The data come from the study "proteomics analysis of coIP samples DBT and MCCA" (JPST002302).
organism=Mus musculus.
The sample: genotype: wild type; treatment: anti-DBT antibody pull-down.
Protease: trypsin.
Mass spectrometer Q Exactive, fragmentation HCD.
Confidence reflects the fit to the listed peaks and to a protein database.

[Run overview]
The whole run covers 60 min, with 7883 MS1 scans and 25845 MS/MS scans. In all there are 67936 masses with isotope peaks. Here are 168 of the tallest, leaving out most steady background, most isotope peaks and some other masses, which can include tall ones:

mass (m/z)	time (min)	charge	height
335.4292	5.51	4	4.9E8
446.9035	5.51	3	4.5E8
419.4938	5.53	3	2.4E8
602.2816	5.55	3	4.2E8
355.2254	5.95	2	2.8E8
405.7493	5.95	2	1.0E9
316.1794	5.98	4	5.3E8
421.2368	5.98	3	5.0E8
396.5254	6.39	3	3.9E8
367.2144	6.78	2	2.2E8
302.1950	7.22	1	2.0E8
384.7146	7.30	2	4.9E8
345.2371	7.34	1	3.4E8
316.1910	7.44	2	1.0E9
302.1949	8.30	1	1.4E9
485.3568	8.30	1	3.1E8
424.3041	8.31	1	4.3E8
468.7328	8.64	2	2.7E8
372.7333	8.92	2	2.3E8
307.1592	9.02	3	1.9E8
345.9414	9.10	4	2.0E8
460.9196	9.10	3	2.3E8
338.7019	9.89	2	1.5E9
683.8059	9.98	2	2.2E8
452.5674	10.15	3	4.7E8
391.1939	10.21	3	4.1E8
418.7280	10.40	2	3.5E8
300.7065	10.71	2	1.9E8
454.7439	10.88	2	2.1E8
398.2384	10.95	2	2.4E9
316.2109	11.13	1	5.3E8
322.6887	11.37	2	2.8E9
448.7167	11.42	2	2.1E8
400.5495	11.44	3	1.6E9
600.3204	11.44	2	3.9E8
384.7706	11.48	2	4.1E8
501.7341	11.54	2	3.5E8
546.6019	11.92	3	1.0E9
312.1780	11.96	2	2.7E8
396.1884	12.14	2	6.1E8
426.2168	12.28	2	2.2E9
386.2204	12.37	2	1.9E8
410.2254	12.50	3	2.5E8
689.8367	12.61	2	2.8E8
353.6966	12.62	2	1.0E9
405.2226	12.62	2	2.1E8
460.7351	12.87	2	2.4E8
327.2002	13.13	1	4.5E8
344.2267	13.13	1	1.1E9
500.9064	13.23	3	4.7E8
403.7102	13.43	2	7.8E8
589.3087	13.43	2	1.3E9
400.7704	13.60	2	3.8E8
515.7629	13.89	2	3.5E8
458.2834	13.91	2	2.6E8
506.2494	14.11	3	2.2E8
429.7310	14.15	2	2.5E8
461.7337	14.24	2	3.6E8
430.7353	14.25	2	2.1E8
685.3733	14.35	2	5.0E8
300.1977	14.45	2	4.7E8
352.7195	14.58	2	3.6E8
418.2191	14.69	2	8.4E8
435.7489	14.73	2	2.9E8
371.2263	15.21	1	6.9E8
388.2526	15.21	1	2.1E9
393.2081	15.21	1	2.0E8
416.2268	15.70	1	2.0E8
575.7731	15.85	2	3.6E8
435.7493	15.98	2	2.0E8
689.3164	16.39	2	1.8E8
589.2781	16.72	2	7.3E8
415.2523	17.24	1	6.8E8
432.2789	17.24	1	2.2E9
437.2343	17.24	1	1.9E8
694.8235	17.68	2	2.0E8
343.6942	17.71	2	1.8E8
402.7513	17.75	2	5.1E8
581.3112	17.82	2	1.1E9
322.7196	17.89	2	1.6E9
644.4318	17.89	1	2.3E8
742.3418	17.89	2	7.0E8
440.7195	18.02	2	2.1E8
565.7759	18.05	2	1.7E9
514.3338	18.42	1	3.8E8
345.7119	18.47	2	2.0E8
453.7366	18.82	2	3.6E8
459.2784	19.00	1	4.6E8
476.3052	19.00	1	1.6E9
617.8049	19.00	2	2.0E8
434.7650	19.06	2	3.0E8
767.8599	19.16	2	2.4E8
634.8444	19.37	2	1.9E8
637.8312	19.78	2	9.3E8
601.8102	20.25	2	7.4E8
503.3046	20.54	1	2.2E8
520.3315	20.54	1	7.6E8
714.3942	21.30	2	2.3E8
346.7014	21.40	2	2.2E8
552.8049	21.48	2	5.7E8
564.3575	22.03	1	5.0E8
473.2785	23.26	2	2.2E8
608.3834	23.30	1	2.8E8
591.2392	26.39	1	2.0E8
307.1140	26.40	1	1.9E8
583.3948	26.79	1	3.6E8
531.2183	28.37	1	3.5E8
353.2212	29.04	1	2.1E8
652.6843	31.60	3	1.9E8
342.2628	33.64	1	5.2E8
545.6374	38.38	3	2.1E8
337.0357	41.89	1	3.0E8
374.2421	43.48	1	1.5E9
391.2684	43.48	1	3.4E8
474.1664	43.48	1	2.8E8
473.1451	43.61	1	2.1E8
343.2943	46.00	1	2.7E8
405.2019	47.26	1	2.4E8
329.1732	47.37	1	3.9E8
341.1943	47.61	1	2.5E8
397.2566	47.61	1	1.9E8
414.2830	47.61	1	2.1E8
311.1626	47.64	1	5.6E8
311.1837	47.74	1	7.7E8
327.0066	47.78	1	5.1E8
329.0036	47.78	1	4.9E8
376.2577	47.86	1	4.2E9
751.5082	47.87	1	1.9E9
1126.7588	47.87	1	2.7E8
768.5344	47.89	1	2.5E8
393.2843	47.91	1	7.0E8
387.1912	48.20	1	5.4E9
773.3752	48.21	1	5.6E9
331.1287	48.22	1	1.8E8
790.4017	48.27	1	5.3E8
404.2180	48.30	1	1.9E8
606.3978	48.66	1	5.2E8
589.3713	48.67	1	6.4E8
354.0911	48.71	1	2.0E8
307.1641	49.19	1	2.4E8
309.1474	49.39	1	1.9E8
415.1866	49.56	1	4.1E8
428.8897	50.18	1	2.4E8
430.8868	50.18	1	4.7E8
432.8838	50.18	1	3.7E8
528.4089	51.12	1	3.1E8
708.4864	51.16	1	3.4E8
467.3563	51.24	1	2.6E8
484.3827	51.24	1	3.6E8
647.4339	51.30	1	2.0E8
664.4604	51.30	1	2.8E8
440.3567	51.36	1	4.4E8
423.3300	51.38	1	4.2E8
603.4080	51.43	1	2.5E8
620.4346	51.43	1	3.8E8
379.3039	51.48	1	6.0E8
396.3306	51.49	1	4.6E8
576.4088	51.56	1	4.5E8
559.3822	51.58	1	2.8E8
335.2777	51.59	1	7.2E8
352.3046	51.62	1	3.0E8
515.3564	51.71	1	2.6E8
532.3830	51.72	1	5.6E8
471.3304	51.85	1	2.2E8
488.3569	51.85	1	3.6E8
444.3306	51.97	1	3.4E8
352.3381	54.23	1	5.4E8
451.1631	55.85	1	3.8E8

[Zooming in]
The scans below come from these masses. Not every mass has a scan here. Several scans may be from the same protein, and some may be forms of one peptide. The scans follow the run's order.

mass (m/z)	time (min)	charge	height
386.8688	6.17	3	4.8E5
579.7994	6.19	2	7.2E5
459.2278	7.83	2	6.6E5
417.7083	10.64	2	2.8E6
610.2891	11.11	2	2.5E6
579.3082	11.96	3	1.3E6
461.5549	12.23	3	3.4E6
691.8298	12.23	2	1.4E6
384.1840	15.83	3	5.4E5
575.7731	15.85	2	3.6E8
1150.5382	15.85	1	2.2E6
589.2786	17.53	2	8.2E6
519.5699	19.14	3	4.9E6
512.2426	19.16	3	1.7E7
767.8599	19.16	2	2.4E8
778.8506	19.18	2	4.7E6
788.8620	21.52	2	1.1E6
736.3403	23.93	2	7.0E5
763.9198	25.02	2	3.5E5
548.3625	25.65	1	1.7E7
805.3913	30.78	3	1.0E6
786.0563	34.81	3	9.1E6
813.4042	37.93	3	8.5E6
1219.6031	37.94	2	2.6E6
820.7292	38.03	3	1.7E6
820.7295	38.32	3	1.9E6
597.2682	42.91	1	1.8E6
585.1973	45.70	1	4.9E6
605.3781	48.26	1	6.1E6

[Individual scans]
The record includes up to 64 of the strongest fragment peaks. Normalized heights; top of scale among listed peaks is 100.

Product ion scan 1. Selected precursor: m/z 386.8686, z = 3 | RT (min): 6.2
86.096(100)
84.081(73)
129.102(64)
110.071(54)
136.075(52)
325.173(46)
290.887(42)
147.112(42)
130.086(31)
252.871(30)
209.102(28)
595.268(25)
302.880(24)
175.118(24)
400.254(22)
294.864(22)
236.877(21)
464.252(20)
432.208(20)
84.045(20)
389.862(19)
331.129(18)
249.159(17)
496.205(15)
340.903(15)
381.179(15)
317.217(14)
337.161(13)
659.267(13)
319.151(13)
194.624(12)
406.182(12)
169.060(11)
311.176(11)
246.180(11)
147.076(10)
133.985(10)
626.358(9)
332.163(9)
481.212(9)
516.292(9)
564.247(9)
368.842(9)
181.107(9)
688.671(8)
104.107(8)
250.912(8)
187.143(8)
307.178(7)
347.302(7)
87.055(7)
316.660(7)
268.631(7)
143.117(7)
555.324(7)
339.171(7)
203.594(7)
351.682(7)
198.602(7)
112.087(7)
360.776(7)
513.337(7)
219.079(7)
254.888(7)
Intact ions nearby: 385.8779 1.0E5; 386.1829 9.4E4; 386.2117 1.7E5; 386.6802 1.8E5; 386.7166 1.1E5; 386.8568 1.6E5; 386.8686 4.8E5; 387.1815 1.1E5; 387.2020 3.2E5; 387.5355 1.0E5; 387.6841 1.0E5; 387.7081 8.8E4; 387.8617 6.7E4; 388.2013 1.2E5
Assigned peaks: 84.045 [imm Q-NH3]; 84.081 [imm K-NH3]; 86.096 [imm L/I]; 110.071 [imm H]; 129.102 [y1-H2O]; 130.086 [y1-NH3]; 147.112 [y1]; 181.107 [a2]; 203.594 [b4-H2O++]; 209.102 [b2]; 246.180 [y2]; 317.217 [y3]; 319.151 [b3-H2O]; 332.163 [IM(ox)A internal]; 337.161 [b3]; 339.171 [b7-H2O++]; 400.254 [y4-CH4SO]; 406.182 [b4-H2O]; 464.252 [y4]; 481.212 [b5]; 513.337 [y5-CH4SO]; 564.247 [b6-H2O]
ID: HAQSGTIM(ox)AVK (very strong)
Source protein: Dual specificity mitogen-activated protein kinase kinase 3 (Map2k3, O09110)

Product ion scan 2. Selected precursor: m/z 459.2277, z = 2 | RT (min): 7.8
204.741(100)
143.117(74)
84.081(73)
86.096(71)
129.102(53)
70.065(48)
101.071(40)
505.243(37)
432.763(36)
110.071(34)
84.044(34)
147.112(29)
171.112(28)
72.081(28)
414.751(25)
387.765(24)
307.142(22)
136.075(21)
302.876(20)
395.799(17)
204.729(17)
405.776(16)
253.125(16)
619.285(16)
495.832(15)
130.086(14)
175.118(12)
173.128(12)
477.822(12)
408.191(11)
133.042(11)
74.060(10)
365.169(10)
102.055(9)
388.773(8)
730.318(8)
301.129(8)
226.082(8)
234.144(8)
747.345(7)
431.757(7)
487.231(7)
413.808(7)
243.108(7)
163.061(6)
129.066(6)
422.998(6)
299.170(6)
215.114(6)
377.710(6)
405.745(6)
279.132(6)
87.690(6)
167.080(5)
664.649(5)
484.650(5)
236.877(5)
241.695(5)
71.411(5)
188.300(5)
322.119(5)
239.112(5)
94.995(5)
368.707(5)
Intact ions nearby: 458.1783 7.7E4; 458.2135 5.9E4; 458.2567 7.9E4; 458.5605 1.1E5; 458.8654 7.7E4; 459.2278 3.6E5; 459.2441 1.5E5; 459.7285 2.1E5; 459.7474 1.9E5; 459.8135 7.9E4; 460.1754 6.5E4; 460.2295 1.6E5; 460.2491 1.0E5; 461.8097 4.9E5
Assigned peaks: 70.065 [imm P]; 74.060 [imm T]; 84.044 [imm Q-NH3]; 84.081 [imm K-NH3]; 86.096 [imm L/I]; 101.071 [imm Q]; 129.102 [y1-H2O]; 130.086 [y1-NH3]; 133.042 [imm C(cam)]; 143.117 [a2]; 147.112 [y1]; 171.112 [b2]; 253.125 [y4++]; 299.170 [b3]; 307.142 [y2]; 365.169 [y6-H2O++]; 408.191 [y3]; 487.231 [y4-H2O]; 505.243 [y4]; 619.285 [y5]; 730.318 [y6-NH3]; 747.345 [y6]
ID: GLQNPTC(cam)K (very strong)
Source protein: Ribonuclease inhibitor (Rnh1, Q91VI7)

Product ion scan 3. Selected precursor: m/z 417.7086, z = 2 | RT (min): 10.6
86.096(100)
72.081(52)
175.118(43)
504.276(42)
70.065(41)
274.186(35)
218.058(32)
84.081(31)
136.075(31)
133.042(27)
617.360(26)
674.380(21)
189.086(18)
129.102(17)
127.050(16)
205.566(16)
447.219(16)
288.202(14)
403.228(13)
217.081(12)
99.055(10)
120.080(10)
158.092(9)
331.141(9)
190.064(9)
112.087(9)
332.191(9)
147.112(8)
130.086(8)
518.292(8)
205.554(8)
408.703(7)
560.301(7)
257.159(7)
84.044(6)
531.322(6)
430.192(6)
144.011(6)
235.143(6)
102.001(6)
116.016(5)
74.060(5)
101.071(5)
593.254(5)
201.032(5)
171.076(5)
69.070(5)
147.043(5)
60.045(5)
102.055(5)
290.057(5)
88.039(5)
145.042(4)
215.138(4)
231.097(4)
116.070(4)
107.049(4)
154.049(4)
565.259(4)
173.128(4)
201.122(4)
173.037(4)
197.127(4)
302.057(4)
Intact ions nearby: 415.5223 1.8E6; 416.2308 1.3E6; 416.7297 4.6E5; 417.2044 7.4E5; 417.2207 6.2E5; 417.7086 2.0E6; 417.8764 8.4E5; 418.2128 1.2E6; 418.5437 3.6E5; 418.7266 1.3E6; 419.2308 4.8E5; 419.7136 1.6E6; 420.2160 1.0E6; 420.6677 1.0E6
Assigned peaks: 72.081 [imm V]; 74.060 [imm T]; 84.044 [imm E-H2O]; 86.096 [imm L/I]; 102.055 [imm E]; 112.087 [imm R-NH3]; 133.042 [a1]; 158.092 [y1-NH3]; 175.118 [y1]; 190.064 [a2]; 197.127 [LT-H2O internal]; 215.138 [LT internal]; 218.058 [b2]; 231.097 [TE internal]; 257.159 [y2-NH3]; 274.186 [y2]; 331.141 [b3]; 403.228 [y3]; 408.703 [p-H2O++]; 504.276 [y4]; 617.360 [y5]; 674.380 [y6]
ID: C(cam)GLTEVR (very strong)
Source protein: Ribonuclease inhibitor (Rnh1, Q91VI7)

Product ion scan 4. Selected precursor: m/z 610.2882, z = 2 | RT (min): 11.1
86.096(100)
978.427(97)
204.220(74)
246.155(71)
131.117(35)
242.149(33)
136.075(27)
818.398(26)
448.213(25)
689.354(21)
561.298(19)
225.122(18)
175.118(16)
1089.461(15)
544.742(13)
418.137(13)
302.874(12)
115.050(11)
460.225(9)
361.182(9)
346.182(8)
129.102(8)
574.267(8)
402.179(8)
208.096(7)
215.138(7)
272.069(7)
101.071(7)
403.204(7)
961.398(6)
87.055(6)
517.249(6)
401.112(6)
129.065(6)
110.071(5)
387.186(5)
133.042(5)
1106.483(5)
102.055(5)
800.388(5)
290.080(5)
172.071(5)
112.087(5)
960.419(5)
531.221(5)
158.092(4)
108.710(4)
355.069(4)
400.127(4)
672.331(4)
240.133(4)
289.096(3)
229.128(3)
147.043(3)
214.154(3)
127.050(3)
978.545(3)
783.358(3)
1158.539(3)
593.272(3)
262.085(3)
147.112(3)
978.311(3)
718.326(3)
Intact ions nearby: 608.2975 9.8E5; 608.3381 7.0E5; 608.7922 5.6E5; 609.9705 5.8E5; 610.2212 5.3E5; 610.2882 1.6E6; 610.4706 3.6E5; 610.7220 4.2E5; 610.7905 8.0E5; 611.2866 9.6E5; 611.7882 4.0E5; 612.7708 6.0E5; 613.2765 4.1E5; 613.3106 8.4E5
Assigned peaks: 86.096 [imm L/I]; 101.071 [imm Q]; 102.055 [imm E]; 112.087 [imm R-NH3]; 133.042 [imm C(cam)]; 158.092 [y1-NH3]; 175.118 [y1]; 214.154 [a2]; 225.122 [b2-NH3]; 229.128 [y2-NH3]; 242.149 [b2]; 246.155 [y2]; 262.085 [C(cam)E-CO internal]; 272.069 [C(cam)E-H2O internal]; 289.096 [QC(cam) internal]; 290.080 [C(cam)E internal]; 361.182 [y3]; 387.186 [LSDA internal]; 400.127 [QC(cam)E-H2O internal]; 402.179 [b3]; 418.137 [QC(cam)E internal]; 448.213 [y4]; 531.221 [b4]; 544.742 [y9-H2O++]; 561.298 [y5]; 672.331 [y6-NH3]; 689.354 [y6]; 800.388 [y7-H2O]; 818.398 [y7]; 960.419 [y8-H2O]; 961.398 [y8-NH3]; 978.427 [y8]; 1089.461 [y9-NH3]; 1106.483 [y9]
ID: IQC(cam)EQLSDAR (very strong)
Source protein: Ribonuclease inhibitor (Rnh1, Q91VI7)

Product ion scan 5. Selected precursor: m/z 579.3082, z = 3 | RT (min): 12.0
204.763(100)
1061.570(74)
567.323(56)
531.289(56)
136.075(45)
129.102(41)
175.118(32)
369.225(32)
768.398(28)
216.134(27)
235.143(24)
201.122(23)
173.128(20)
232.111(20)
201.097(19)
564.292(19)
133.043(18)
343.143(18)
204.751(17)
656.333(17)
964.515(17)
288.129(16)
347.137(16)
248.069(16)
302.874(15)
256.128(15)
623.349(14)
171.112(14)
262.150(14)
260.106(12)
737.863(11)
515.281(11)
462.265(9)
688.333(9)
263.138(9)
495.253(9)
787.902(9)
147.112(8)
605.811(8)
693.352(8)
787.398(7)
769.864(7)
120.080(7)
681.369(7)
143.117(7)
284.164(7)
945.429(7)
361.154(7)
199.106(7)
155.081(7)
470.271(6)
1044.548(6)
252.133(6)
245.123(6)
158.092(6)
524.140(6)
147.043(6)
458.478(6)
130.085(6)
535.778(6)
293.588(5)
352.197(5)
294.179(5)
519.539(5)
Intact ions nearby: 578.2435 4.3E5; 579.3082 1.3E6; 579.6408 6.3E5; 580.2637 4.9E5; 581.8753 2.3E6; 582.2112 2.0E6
Assigned peaks: 133.043 [imm C(cam)]; 158.092 [y1-NH3]; 173.128 [a2]; 175.118 [y1]; 201.122 [b2]; 284.164 [y5++]; 294.179 [PPV internal]; 343.143 [b3-H2O]; 347.137 [SC(cam)V internal]; 352.197 [y3-NH3]; 361.154 [b3]; 369.225 [y3]; 470.271 [y4]; 495.253 [PPVSN internal]; 531.289 [y10++]; 567.323 [y5]; 681.369 [y6]; 768.398 [y7]; 964.515 [y9]; 1044.548 [y10-NH3]; 1061.570 [y10]
ID: ISC(cam)VSKPPVSNPTPPR (very strong)
Source protein: Dual specificity mitogen-activated protein kinase kinase 3 (Map2k3, O09110)

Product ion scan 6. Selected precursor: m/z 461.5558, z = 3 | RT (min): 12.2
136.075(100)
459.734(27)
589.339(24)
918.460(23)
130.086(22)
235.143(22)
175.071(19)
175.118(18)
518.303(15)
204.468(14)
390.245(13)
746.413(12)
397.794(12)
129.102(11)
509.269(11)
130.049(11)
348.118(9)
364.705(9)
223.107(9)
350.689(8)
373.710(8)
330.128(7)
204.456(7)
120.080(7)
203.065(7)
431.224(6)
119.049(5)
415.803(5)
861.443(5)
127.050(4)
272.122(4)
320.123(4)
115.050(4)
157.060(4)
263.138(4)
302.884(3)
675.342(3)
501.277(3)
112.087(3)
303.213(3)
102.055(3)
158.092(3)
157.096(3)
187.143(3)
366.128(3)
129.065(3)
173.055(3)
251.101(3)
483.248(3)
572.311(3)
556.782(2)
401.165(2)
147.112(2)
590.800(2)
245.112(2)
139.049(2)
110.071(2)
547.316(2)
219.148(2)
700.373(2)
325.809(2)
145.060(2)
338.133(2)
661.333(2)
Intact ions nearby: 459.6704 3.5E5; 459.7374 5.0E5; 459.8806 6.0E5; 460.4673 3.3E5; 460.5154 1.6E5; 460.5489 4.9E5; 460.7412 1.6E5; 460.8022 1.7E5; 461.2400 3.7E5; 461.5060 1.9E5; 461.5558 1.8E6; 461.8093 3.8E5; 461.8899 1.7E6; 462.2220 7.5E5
Assigned peaks: 102.055 [imm E]; 112.087 [imm R-NH3]; 129.102 [VG-CO internal]; 136.075 [imm Y]; 145.060 [GD-CO internal]; 157.096 [VG internal]; 158.092 [y1-NH3]; 173.055 [GD internal]; 175.071 [a2]; 175.118 [y1]; 203.065 [b2]; 223.107 [SY-CO internal]; 235.143 [YV-CO internal]; 251.101 [SY internal]; 263.138 [YV internal]; 272.122 [VGD internal]; 303.213 [y2]; 338.133 [a3]; 348.118 [b3-H2O]; 364.705 [y6-H2O++]; 366.128 [b3]; 373.710 [y6++]; 390.245 [y3]; 431.224 [y7++]; 459.734 [y8++]; 509.269 [y9++]; 590.800 [y10++]; 746.413 [y6]; 861.443 [y7]; 918.460 [y8]
ID: DSYVGDEARSKR (strong)
Source protein: a variant or close relative of Actin, alpha cardiac muscle 1 (Actc1, P68033)

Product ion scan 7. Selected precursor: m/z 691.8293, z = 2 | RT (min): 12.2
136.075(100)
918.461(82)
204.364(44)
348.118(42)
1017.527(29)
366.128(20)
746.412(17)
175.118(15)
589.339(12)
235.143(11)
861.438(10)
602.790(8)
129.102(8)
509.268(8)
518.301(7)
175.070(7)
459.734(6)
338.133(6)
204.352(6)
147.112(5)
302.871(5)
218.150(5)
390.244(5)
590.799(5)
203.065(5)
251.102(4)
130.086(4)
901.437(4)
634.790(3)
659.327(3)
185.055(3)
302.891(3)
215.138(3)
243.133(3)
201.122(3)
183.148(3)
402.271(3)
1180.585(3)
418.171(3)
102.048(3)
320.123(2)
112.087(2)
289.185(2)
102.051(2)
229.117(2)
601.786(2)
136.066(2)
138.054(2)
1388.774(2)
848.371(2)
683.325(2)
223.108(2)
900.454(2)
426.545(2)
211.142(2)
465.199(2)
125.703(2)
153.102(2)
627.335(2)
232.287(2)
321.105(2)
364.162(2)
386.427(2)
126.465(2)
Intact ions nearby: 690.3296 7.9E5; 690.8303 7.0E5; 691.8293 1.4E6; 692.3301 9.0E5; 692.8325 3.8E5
Same neutral mass as scan 6, at another charge and at about the same time. Shared peaks include that scan's y1, y3, y6, y7, y8, y8++, y9++ and y10++.
Assigned peaks: 136.075 [imm Y]; 175.070 [a2]; 175.118 [y1]; 185.055 [b2-H2O]; 203.065 [b2]; 338.133 [a3]; 348.118 [b3-H2O]; 366.128 [b3]; 390.244 [y3]; 459.734 [y8++]; 465.199 [b4]; 509.268 [y9++]; 590.799 [y10++]; 683.325 [p-NH3++]; 746.412 [y6]; 861.438 [y7]; 900.454 [y8-H2O]; 901.437 [y8-NH3]; 918.461 [y8]; 1017.527 [y9]; 1180.585 [y10]
ID: DSYVGDEARSKR (strong)
Source protein: a variant or close relative of Actin, alpha cardiac muscle 1 (Actc1, P68033)

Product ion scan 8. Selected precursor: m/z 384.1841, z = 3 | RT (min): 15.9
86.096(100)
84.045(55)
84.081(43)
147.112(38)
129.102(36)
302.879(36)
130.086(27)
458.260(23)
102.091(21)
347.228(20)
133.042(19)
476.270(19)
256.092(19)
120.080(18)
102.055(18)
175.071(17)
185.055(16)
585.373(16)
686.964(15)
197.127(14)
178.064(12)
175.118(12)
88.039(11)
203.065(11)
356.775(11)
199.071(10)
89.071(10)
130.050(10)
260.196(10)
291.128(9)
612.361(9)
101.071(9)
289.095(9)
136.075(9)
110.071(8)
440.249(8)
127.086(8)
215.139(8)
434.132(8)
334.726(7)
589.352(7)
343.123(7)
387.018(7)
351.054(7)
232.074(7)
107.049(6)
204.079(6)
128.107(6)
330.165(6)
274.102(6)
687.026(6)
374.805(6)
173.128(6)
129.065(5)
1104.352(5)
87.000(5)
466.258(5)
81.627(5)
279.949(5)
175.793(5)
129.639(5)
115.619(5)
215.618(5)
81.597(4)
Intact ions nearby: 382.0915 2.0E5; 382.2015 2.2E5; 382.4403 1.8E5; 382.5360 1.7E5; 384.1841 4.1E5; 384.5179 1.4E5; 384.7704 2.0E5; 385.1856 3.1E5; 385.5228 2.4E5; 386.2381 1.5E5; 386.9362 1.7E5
Assigned peaks: 84.045 [imm E-H2O]; 84.081 [imm K-NH3]; 86.096 [imm L/I]; 88.039 [a1]; 101.071 [imm Q]; 102.055 [imm E]; 129.102 [y1-H2O]; 130.086 [y1-NH3]; 133.042 [imm C(cam)]; 147.112 [y1]; 175.071 [a2]; 185.055 [b2-H2O]; 203.065 [b2]; 256.092 [b3-H2O]; 260.196 [y2]; 274.102 [b3]; 330.165 [LES internal]; 347.228 [y3]; 434.132 [b4]; 458.260 [y4-H2O]; 476.270 [y4]; 589.352 [y5]
ID: DSAC(cam)QLESLK (very strong)
Source protein: Ribonuclease inhibitor (Rnh1, Q91VI7)

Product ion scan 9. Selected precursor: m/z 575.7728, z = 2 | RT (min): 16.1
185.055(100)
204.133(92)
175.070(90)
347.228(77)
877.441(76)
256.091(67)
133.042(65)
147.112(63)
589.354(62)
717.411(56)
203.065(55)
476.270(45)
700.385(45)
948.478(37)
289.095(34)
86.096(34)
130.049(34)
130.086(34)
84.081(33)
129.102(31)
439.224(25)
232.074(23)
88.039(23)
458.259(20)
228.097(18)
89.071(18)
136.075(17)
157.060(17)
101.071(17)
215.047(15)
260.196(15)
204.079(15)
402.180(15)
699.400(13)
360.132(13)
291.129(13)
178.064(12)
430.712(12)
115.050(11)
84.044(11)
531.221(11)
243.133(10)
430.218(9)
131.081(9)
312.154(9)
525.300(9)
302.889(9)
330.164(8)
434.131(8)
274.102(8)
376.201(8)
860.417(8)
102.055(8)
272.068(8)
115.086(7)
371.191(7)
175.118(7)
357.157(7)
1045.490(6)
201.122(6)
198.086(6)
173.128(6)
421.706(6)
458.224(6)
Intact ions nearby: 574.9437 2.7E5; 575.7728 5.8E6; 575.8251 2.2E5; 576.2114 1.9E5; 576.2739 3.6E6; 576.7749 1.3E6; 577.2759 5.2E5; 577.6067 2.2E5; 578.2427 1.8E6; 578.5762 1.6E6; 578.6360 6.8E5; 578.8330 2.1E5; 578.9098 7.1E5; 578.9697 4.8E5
The same neutral mass as scan 8, in a different charge state and at about the same time. Recurring here: scan 8's b2, b3, b4, y1, y2, y3, y4 and y5.
Assigned peaks: 84.044 [imm E-H2O]; 84.081 [imm K-NH3]; 86.096 [imm L/I]; 88.039 [a1]; 101.071 [imm Q]; 102.055 [imm E]; 129.102 [y1-H2O]; 130.086 [y1-NH3]; 133.042 [imm C(cam)]; 147.112 [y1]; 173.128 [SL-CO internal]; 175.070 [a2]; 185.055 [b2-H2O]; 201.122 [SL internal]; 203.065 [b2]; 204.079 [AC(cam)-CO internal]; 232.074 [AC(cam) internal]; 243.133 [LE internal]; 256.091 [b3-H2O]; 260.196 [y2]; 274.102 [b3]; 289.095 [C(cam)Q internal]; 312.154 [LES-H2O internal]; 330.164 [LES internal]; 347.228 [y3]; 360.132 [AC(cam)Q internal]; 371.191 [QLE internal]; 402.180 [C(cam)QL internal]; 430.218 [y7-H2O++]; 430.712 [y7-NH3++]; 434.131 [b4]; 439.224 [y7++]; 458.224 [QLES internal]; 458.259 [y4-H2O]; 476.270 [y4]; 531.221 [C(cam)QLE internal]; 589.354 [y5]; 699.400 [y6-H2O]; 700.385 [y6-NH3]; 717.411 [y6]; 860.417 [y7-NH3]; 877.441 [y7]; 948.478 [y8]
ID: DSAC(cam)QLESLK (very strong)
Source protein: Ribonuclease inhibitor (Rnh1, Q91VI7)

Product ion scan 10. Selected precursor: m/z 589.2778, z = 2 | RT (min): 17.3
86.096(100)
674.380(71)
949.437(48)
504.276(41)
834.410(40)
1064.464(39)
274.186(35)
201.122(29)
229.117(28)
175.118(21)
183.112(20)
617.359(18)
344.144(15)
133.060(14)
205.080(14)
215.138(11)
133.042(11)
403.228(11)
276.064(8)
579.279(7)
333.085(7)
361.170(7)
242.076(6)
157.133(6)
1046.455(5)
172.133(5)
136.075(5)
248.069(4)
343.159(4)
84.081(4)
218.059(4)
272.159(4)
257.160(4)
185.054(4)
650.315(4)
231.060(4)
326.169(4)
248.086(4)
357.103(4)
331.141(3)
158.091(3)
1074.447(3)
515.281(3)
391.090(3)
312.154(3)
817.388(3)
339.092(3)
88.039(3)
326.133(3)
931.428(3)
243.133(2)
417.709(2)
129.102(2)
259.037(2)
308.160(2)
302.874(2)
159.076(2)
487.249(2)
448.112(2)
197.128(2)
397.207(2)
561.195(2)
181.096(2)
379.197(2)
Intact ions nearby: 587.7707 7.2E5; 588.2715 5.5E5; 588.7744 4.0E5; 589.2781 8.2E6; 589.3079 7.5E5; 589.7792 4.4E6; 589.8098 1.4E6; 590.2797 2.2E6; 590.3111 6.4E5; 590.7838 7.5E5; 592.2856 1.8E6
Compared with scan 3, the neutral mass is about 343.14 Da heavier. Shared peaks include that scan's y1, y2, y3, y4, y5 and y6. Shifted by that mass: that scan's b2 to 561.195 (b5 here).
Assigned peaks: 86.096 [imm L/I]; 88.039 [imm D]; 133.042 [imm C(cam)]; 158.091 [y1-NH3]; 175.118 [y1]; 197.128 [LT-H2O internal]; 201.122 [a2]; 215.138 [LT internal]; 218.059 [C(cam)G internal]; 229.117 [b2]; 231.060 [DD internal]; 248.069 [DC(cam)-CO internal]; 257.160 [y2-NH3]; 272.159 [GLT internal]; 274.186 [y2]; 276.064 [DC(cam) internal]; 326.133 [b3-H2O]; 331.141 [C(cam)GL internal]; 333.085 [DC(cam)G internal]; 344.144 [b3]; 391.090 [DDC(cam) internal]; 403.228 [y3]; 417.709 [y7++]; 448.112 [DDC(cam)G internal]; 487.249 [y4-NH3]; 504.276 [y4]; 561.195 [b5]; 617.359 [y5]; 674.380 [y6]; 817.388 [y7-NH3]; 834.410 [y7]; 931.428 [y8-H2O]; 949.437 [y8]; 1046.455 [y9-H2O]; 1064.464 [y9]
ID: LDDC(cam)GLTEVR (very strong)
Source protein: Ribonuclease inhibitor (Rnh1, Q91VI7)

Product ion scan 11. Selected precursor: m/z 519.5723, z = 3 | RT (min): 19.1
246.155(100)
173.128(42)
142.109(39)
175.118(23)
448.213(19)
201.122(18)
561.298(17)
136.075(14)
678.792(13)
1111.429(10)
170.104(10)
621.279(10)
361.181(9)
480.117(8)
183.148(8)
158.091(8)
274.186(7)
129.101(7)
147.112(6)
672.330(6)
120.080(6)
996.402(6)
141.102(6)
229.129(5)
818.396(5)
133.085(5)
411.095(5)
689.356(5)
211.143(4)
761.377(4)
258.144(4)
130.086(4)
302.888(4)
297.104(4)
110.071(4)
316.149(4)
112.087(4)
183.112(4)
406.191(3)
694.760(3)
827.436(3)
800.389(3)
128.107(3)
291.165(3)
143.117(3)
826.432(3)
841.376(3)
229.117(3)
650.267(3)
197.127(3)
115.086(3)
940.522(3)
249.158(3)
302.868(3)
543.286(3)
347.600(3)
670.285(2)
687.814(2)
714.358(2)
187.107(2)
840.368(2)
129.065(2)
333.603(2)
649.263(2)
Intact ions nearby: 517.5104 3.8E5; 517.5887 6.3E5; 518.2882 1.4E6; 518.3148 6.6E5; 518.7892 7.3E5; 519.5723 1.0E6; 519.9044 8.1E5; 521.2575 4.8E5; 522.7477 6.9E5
Compared with scan 4, the neutral mass is about 337.13 Da heavier. Shared peaks include scan 4's y1, y2, y3, y4, y5 and y6.
Assigned peaks: 112.087 [imm R-NH3]; 158.091 [y1-NH3]; 173.128 [a2]; 175.118 [y1]; 183.112 [b2-H2O]; 201.122 [b2]; 229.117 [LD internal]; 229.129 [y2-NH3]; 246.155 [y2]; 316.149 [b3]; 361.181 [y3]; 448.213 [y4]; 543.286 [y5-H2O]; 561.298 [y5]; 621.279 [y10++]; 670.285 [y11-NH3++]; 672.330 [y6-NH3]; 678.792 [y11++]; 689.356 [y6]; 996.402 [b8]
ID: SLDIQC(cam)EQLSDAR and a sodium ion in place of a proton (+21.982 Da), position not fixed by the fragments (strong)
Source protein: Ribonuclease inhibitor (Rnh1, Q91VI7)

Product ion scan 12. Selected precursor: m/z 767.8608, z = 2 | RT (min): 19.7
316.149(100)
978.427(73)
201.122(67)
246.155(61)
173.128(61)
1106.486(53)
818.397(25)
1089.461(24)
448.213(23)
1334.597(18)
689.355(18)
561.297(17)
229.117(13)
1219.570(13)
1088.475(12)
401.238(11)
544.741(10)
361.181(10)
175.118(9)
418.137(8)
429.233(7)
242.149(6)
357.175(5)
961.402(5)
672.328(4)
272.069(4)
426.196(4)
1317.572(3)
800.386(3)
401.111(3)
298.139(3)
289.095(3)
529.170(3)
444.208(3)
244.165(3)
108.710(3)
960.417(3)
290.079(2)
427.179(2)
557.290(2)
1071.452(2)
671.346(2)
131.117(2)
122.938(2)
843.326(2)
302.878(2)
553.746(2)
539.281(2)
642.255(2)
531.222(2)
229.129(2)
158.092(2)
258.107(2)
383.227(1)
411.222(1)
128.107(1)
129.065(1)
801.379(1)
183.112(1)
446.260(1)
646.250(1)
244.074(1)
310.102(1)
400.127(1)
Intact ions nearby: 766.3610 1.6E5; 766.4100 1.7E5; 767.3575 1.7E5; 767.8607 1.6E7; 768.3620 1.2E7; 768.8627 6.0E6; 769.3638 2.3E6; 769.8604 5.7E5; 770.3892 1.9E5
Against scan 11, the neutral mass is about 21.99 Da lighter. Shared peaks include that scan's b2, b3, y1, y2, y3, y4, y5 and y6.
Assigned peaks: 158.092 [y1-NH3]; 173.128 [a2]; 175.118 [y1]; 183.112 [b2-H2O]; 201.122 [b2]; 229.117 [LD internal]; 229.129 [y2-NH3]; 242.149 [IQ internal]; 246.155 [y2]; 258.107 [EQ internal]; 272.069 [C(cam)E-H2O internal]; 289.095 [QC(cam) internal]; 290.079 [C(cam)E internal]; 298.139 [b3-H2O]; 316.149 [b3]; 357.175 [DIQ internal]; 361.181 [y3]; 400.127 [QC(cam)E-H2O internal]; 401.238 [a4]; 411.222 [b4-H2O]; 418.137 [QC(cam)E internal]; 429.233 [b4]; 444.208 [QLSD internal]; 448.213 [y4]; 531.222 [IQC(cam)E internal]; 539.281 [b5-H2O]; 544.741 [y9-H2O++]; 553.746 [y9++]; 557.290 [b5]; 561.297 [y5]; 671.346 [y6-H2O]; 672.328 [y6-NH3]; 689.355 [y6]; 800.386 [y7-H2O]; 818.397 [y7]; 960.417 [y8-H2O]; 961.402 [y8-NH3]; 978.427 [y8]; 1088.475 [y9-H2O]; 1089.461 [y9-NH3]; 1106.486 [y9]; 1219.570 [y10]; 1317.572 [y11-NH3]; 1334.597 [y11]
ID: SLDIQC(cam)EQLSDAR (very strong)
Source protein: Ribonuclease inhibitor (Rnh1, Q91VI7)

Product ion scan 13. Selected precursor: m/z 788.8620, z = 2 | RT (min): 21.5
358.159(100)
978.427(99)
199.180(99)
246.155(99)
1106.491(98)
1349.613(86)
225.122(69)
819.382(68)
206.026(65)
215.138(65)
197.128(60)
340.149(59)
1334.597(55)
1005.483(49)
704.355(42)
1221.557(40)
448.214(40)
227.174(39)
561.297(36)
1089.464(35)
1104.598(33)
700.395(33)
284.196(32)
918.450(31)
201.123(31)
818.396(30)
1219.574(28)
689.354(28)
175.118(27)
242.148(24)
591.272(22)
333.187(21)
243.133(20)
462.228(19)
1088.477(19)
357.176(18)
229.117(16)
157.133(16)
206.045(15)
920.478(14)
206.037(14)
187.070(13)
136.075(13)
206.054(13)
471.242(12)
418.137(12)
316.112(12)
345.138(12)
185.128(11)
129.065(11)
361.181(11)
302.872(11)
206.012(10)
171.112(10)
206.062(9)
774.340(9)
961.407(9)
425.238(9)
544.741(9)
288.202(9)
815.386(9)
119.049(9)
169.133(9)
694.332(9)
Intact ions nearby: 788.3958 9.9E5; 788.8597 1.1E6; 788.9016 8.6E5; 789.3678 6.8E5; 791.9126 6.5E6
Compared with scan 12, this peptide measures about 42.00 Da heavier. The peaks in common include scan 12's y4, y5, y6, y7, y8, y9, y10 and y11. Shifted by that mass: scan 12's b3 to 358.159, b4 to 471.242.
Assigned peaks: 175.118 [y1]; 187.070 [DA internal]; 201.123 [LS internal]; 215.138 [a2]; 225.122 [b2-H2O]; 229.117 [LD internal]; 242.148 [IQ internal]; 243.133 [b2]; 246.155 [y2]; 340.149 [b3-H2O]; 357.176 [DIQ internal]; 358.159 [b3]; 361.181 [y3]; 418.137 [QC(cam)E internal]; 448.214 [y4]; 471.242 [b4]; 544.741 [y9-H2O++]; 561.297 [y5]; 689.354 [y6]; 818.396 [y7]; 961.407 [y8-NH3]; 978.427 [y8]; 1088.477 [y9-H2O]; 1089.464 [y9-NH3]; 1106.491 [y9]; 1219.574 [y10]; 1334.597 [y11]
ID: (ac)-SLDIQC(cam)EQLSDAR (very strong)
Source protein: Ribonuclease inhibitor (Rnh1, Q91VI7)
Probably mixed in: ILGADTSVDLEETGR (2+), giving 227.174 [b2]; 284.196 [b3]; 333.187 [y3]; 462.228 [y4]; 591.272 [y5]; 704.355 [y6]; 819.382 [y7]; 918.450 [y8]; 1005.483 [y9]; 1221.557 [y11]; 1349.613 [y13]

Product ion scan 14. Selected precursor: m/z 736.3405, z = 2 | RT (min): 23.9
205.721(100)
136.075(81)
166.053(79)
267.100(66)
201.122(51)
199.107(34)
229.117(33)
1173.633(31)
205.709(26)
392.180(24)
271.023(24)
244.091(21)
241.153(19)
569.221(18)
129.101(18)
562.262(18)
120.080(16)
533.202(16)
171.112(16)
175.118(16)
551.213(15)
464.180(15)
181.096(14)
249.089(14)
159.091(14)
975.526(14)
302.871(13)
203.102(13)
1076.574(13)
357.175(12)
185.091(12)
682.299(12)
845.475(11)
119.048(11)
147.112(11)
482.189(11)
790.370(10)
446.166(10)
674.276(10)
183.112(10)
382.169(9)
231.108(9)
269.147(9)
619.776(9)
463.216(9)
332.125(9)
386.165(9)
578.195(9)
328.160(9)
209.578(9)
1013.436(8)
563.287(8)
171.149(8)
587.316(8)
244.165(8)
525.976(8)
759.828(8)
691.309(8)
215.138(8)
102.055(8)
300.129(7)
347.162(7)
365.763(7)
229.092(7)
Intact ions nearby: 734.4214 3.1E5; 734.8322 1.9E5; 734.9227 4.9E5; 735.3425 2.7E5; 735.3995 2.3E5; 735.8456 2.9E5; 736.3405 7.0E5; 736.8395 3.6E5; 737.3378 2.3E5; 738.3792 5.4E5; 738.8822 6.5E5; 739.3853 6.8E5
Assigned peaks: 102.055 [y1-CH4SO]; 136.075 [imm Y]; 166.053 [y1]; 201.122 [a2]; 203.102 [y2-CH4SO]; 229.117 [b2]; 249.089 [y2-H2O]; 267.100 [y2]; 300.129 [ANN internal]; 328.160 [NNV internal]; 392.180 [b3]; 463.216 [b4]; 464.180 [y5-H2O]; 482.189 [y5]; 551.213 [y6-H2O]; 569.221 [y6]; 674.276 [b6-NH3]; 682.299 [y7]; 790.370 [b7]
ID: DLYANNVLSGGTTM(ox) (very strong)
Source protein: Actin, alpha cardiac muscle 1 (Actc1, P68033) (or a close relative)

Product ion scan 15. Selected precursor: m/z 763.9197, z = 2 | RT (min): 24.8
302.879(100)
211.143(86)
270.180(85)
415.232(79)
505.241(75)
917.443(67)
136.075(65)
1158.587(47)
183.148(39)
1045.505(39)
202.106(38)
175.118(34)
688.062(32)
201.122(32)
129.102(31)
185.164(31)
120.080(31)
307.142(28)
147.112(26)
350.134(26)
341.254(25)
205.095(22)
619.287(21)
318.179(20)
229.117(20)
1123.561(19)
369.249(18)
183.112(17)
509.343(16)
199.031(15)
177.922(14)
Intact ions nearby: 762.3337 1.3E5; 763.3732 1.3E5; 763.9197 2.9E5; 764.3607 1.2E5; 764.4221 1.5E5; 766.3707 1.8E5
Compared with scan 2, this peptide measures about 609.38 Da heavier. Recurring here: scan 2's y1, y2, y4 and y5.
Assigned peaks: 129.102 [a2]; 147.112 [y1]; 270.180 [b3]; 307.142 [y2]; 341.254 [a4]; 369.249 [b4]; 505.241 [y4]; 619.287 [y5]; 917.443 [y8]; 1045.505 [y9]; 1158.587 [y10]
ID: VGLVLQGLQNPTC(cam)K (very strong)
Source protein: Ribonuclease inhibitor (Rnh1, Q91VI7)

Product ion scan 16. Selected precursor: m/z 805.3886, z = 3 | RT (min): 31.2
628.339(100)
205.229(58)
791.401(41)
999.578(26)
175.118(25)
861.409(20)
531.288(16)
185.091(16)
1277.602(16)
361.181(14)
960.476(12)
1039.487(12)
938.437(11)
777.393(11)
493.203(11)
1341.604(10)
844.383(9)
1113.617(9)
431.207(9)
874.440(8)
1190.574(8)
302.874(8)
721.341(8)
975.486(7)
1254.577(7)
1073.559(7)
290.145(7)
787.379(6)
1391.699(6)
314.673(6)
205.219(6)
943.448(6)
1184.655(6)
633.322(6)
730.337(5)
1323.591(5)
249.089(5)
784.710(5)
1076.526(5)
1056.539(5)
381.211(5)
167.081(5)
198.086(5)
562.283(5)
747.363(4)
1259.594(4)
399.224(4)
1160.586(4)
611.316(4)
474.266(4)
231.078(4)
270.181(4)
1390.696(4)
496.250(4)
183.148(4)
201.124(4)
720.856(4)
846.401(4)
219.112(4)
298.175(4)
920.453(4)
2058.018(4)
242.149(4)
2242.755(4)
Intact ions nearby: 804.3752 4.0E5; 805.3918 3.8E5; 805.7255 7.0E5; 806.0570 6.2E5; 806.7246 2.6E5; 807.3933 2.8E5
Assigned peaks: 175.118 [y1]; 201.124 [LS internal]; 231.078 [TM(ox)-H2O internal]; 242.149 [GIA internal]; 249.089 [TM(ox) internal]; 290.145 [y2]; 314.673 [y6++]; 361.181 [y3]; 381.211 [b3-H2O]; 399.224 [b3]; 431.207 [b7++]; 474.266 [y4]; 531.288 [y5]; 562.283 [b4]; 611.316 [y6-NH3]; 628.339 [y6]; 633.322 [b5]; 730.337 [b6-NH3]; 747.363 [b6]; 791.401 [y7]; 844.383 [b7-NH3]; 861.409 [b7]; 874.440 [y8-CH4SO]; 938.437 [y8]; 943.448 [b8-NH3]; 960.476 [b8]; 975.486 [y9-CH4SO]; 1039.487 [y9]; 1056.539 [b9-NH3]; 1073.559 [b9]; 1160.586 [b10]; 1190.574 [y12-CH4SO]; 1254.577 [y12]; 1277.602 [y13-CH4SO]; 1323.591 [y13-H2O]; 1341.604 [y13]; 1390.696 [y14-CH4SO]; 1391.699 [y14-CH4SO isotope]
ID: (ac)-KDLYANNVLSGGTTM(ox)YPGIADR (strong)
Source protein: Actin, alpha cardiac muscle 1 (Actc1, P68033) (or a close relative)

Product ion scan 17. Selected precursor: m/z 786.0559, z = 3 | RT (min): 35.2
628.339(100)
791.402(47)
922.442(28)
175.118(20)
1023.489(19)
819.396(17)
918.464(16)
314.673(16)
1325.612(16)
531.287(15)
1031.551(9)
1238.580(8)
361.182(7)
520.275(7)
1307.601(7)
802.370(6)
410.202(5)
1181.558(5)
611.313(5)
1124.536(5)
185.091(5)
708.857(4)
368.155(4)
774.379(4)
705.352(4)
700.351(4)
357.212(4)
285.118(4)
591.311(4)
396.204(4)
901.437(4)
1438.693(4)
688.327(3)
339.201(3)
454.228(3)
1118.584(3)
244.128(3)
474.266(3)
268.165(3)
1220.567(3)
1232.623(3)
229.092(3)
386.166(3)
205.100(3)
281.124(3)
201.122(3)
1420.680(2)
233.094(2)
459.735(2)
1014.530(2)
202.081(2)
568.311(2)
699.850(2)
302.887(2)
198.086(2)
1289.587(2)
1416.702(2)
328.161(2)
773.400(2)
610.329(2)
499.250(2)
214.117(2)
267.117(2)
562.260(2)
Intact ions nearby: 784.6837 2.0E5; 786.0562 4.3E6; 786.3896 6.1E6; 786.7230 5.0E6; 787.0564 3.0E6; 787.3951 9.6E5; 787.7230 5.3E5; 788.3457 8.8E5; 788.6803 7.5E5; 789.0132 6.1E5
Compared with scan 16, this peptide measures about 58.00 Da lighter. Recurring here: that scan's y1, y3, y4, y5, y6, y6++ and y7.
Assigned peaks: 175.118 [y1]; 201.122 [LS internal]; 202.081 [SGG internal]; 205.100 [TM-CO internal]; 214.117 [NV internal]; 229.092 [NN internal]; 233.094 [TM internal]; 244.128 [b2]; 268.165 [PGI internal]; 314.673 [y6++]; 328.161 [NNV internal]; 339.201 [b3-H2O]; 357.212 [b3]; 361.182 [y3]; 396.204 [y7++]; 410.202 [b7++]; 454.228 [PGIAD internal]; 459.735 [b8++]; 474.266 [y4]; 520.275 [b4]; 531.287 [y5]; 591.311 [b5]; 610.329 [y6-H2O]; 611.313 [y6-NH3]; 628.339 [y6]; 688.327 [b6-NH3]; 705.352 [b6]; 708.857 [b14-H2O++]; 774.379 [y7-NH3]; 791.402 [y7]; 802.370 [b7-NH3]; 819.396 [b7]; 901.437 [b8-NH3]; 918.464 [b8]; 922.442 [y8]; 1014.530 [b9-NH3]; 1023.489 [y9]; 1031.551 [b9]; 1118.584 [b10]; 1124.536 [y10]; 1181.558 [y11]; 1220.567 [y12-H2O]; 1232.623 [b12]; 1238.580 [y12]; 1307.601 [y13-H2O]; 1325.612 [y13]; 1416.702 [b14-H2O]; 1420.680 [y14-H2O]; 1438.693 [y14]
ID: KDLYANNVLSGGTTMYPGIADR (very strong)
Source protein: Actin, alpha cardiac muscle 1 (Actc1, P68033) (or a close relative)

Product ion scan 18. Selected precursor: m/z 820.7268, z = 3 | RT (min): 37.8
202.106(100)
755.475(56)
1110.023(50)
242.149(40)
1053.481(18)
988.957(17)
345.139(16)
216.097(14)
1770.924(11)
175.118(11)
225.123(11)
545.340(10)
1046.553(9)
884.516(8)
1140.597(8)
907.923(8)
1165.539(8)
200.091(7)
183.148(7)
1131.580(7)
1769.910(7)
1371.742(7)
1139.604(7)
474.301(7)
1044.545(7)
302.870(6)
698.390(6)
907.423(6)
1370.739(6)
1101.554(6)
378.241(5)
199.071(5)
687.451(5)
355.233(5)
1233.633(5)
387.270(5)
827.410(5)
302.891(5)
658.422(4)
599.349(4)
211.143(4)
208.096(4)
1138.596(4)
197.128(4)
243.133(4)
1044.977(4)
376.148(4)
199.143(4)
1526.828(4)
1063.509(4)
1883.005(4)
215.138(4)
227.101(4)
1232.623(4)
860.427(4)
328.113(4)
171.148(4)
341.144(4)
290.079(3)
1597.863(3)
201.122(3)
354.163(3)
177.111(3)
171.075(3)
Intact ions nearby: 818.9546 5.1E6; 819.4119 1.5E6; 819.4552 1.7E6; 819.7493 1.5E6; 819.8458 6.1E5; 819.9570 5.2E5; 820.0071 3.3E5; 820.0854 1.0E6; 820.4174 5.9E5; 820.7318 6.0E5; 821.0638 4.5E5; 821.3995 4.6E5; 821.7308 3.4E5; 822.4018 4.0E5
Assigned peaks: nothing assigned
ID: no confident match

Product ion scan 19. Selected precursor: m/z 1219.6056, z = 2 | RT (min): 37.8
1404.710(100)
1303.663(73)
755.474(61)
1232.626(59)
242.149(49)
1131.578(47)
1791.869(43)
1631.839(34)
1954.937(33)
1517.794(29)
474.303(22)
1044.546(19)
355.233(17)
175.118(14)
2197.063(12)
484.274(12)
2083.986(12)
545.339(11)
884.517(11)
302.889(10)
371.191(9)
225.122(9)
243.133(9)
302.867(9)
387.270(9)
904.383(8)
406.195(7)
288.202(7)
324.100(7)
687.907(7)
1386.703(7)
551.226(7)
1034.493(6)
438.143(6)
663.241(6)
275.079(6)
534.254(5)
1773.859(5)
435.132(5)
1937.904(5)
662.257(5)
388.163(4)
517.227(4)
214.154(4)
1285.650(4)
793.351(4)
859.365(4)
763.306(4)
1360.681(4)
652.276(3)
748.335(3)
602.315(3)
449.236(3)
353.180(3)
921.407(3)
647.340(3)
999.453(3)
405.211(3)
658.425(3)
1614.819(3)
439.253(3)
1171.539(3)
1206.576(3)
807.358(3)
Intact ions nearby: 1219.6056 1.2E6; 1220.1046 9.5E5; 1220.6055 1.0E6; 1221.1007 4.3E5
Assigned peaks: 175.118 [y1]; 214.154 [a2]; 225.122 [b2-NH3]; 242.149 [b2]; 243.133 [LE internal]; 275.079 [C(cam)N internal]; 288.202 [y2]; 324.100 [YC(cam) internal]; 353.180 [QLE-H2O internal]; 355.233 [b3]; 371.191 [QLE internal]; 387.270 [y3]; 388.163 [C(cam)NL internal]; 406.195 [LEY internal]; 438.143 [YC(cam)N internal]; 474.303 [y4]; 484.274 [b4]; 534.254 [QLEY internal]; 545.339 [y5]; 551.226 [YC(cam)NL internal]; 647.340 [b5]; 658.425 [y6]; 755.474 [y7]; 884.517 [y8]; 904.383 [b7-NH3]; 921.407 [b7]; 1034.493 [b8]; 1044.546 [y9]; 1131.578 [y10]; 1206.576 [b10]; 1232.626 [y11]; 1285.650 [y12-H2O]; 1303.663 [y12]; 1386.703 [y13-H2O]; 1404.710 [y13]; 1517.794 [y14]; 1614.819 [y15-NH3]; 1631.839 [y15]; 1773.859 [y16-H2O]; 1791.869 [y16]; 1937.904 [y17-NH3]; 1954.937 [y17]; 2083.986 [y18]; 2197.063 [y19]
ID: LQLEYC(cam)NLTATSC(cam)EPLASVLR (very strong)
Source protein: Ribonuclease inhibitor (Rnh1, Q91VI7)

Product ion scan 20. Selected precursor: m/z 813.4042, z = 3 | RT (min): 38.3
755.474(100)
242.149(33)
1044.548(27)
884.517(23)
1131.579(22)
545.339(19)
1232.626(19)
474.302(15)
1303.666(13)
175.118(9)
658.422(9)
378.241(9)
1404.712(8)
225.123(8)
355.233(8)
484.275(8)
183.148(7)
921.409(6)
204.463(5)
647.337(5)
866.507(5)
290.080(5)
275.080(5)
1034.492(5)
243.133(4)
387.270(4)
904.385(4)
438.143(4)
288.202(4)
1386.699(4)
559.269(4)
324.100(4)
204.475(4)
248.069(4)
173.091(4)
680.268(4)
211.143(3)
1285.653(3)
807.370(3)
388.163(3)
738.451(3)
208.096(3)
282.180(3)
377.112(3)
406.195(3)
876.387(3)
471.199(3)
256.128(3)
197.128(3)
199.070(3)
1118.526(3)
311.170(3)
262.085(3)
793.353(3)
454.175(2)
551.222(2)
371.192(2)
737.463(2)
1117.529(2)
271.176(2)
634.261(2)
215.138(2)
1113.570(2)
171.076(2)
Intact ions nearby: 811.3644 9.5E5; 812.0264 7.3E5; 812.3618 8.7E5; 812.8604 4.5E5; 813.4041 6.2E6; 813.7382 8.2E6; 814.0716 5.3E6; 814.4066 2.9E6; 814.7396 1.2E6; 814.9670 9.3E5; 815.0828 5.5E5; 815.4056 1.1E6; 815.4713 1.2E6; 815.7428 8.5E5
Same neutral mass as scan 19, in a different charge state and at about the same time. The peaks in common include scan 19's y6, y7, y8, y9, y10, y11, y12 and y13.
Assigned peaks: 173.091 [TA internal]; 175.118 [y1]; 183.148 [PL-CO internal]; 197.128 [LT-H2O internal]; 211.143 [PL internal]; 215.138 [LT internal]; 225.123 [b2-NH3]; 242.149 [b2]; 243.133 [LE internal]; 248.069 [SC(cam) internal]; 262.085 [C(cam)E-CO internal]; 271.176 [y2-NH3]; 275.080 [C(cam)N internal]; 282.180 [PLA internal]; 288.202 [y2]; 290.080 [C(cam)E internal]; 324.100 [YC(cam) internal]; 355.233 [b3]; 371.192 [QLE internal]; 377.112 [SC(cam)E internal]; 378.241 [y7++]; 387.270 [y3]; 388.163 [C(cam)NL internal]; 406.195 [LEY internal]; 438.143 [YC(cam)N internal]; 474.302 [y4]; 484.275 [b4]; 545.339 [y5]; 551.222 [YC(cam)NL internal]; 647.337 [b5]; 658.422 [y6]; 737.463 [y7-H2O]; 738.451 [y7-NH3]; 755.474 [y7]; 807.370 [b6]; 866.507 [y8-H2O]; 884.517 [y8]; 904.385 [b7-NH3]; 921.409 [b7]; 1034.492 [b8]; 1044.548 [y9]; 1113.570 [y10-H2O]; 1117.529 [b9-H2O]; 1118.526 [b9-H2O isotope]; 1131.579 [y10]; 1232.626 [y11]; 1285.653 [y12-H2O]; 1303.666 [y12]; 1386.699 [y13-H2O]; 1404.712 [y13]
ID: LQLEYC(cam)NLTATSC(cam)EPLASVLR (very strong)
Source protein: Ribonuclease inhibitor (Rnh1, Q91VI7)

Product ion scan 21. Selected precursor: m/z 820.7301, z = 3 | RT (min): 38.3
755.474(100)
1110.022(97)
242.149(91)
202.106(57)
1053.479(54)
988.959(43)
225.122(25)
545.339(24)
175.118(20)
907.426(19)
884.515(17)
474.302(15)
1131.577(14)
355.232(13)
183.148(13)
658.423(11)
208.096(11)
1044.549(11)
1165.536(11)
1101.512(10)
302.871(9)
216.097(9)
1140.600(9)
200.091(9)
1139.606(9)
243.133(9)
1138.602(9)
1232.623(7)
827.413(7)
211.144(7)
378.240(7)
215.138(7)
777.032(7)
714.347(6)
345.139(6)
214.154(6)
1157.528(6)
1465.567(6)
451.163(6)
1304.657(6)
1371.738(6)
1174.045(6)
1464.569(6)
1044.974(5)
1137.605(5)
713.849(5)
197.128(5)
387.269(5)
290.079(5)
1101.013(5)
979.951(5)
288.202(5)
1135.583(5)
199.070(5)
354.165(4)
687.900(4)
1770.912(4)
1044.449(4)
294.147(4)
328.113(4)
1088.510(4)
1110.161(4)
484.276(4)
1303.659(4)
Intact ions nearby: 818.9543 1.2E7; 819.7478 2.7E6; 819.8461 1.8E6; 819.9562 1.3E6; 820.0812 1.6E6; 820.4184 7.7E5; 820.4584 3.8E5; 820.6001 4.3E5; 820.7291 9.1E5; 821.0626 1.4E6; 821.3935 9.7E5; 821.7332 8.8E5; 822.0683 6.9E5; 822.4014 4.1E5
Assigned peaks: nothing assigned
ID: no peptide assigned

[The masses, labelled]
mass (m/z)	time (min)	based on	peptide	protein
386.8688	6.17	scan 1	HAQSGTIM(ox)AVK	Map2k3
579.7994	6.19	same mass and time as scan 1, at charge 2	HAQSGTIM(ox)AVK	Map2k3
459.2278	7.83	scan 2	GLQNPTC(cam)K	Rnh1
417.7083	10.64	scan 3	C(cam)GLTEVR	Rnh1
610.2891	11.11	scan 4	IQC(cam)EQLSDAR	Rnh1
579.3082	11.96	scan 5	ISC(cam)VSKPPVSNPTPPR	Map2k3
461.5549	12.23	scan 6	DSYVGDEARSKR	a variant or close relative of Actc1
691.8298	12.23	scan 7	DSYVGDEARSKR	a variant or close relative of Actc1
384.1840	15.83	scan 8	DSAC(cam)QLESLK	Rnh1
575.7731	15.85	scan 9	DSAC(cam)QLESLK	Rnh1
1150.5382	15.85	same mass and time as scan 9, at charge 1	DSAC(cam)QLESLK	Rnh1
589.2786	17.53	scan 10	LDDC(cam)GLTEVR	Rnh1
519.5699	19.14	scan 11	SLDIQC(cam)EQLSDAR + a sodium ion in place of a proton (+21.982 Da) (site open)	Rnh1
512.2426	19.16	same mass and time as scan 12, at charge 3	SLDIQC(cam)EQLSDAR	Rnh1
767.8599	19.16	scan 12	SLDIQC(cam)EQLSDAR	Rnh1
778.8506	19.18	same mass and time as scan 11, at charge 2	SLDIQC(cam)EQLSDAR + a sodium ion in place of a proton (+21.982 Da) (site open)	Rnh1
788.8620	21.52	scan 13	(ac)-SLDIQC(cam)EQLSDAR	Rnh1
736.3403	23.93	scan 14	DLYANNVLSGGTTM(ox)	Actc1 (or a close relative)
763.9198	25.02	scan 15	VGLVLQGLQNPTC(cam)K	Rnh1
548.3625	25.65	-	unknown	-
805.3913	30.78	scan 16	(ac)-KDLYANNVLSGGTTM(ox)YPGIADR	Actc1 (or a close relative)
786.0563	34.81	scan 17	KDLYANNVLSGGTTMYPGIADR	Actc1 (or a close relative)
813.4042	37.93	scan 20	LQLEYC(cam)NLTATSC(cam)EPLASVLR	Rnh1
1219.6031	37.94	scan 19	LQLEYC(cam)NLTATSC(cam)EPLASVLR	Rnh1
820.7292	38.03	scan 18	unknown	-
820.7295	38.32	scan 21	unknown	-
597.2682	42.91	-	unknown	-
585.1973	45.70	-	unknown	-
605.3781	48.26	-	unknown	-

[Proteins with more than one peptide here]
- Scans 1 and 5: 2 peptides of Dual specificity mitogen-activated protein kinase kinase 3 (Map2k3, O09110). These scans cover residues 27-42 and 83-93 of its 347 residues.
- Scans 2, 3, 4, 8, 9, 10, 11, 12, 13, 15, 19 and 20: 8 peptides of Ribonuclease inhibitor (Rnh1, Q91VI7). These scans cover residues 2-14, 30-39, 68-81, 142-162 and 191-200 of its 456 residues.
- Scans 6, 7, 14, 16 and 17: 3 peptides of Actin, alpha cardiac muscle 1 (Actc1, P68033) or of its close relatives.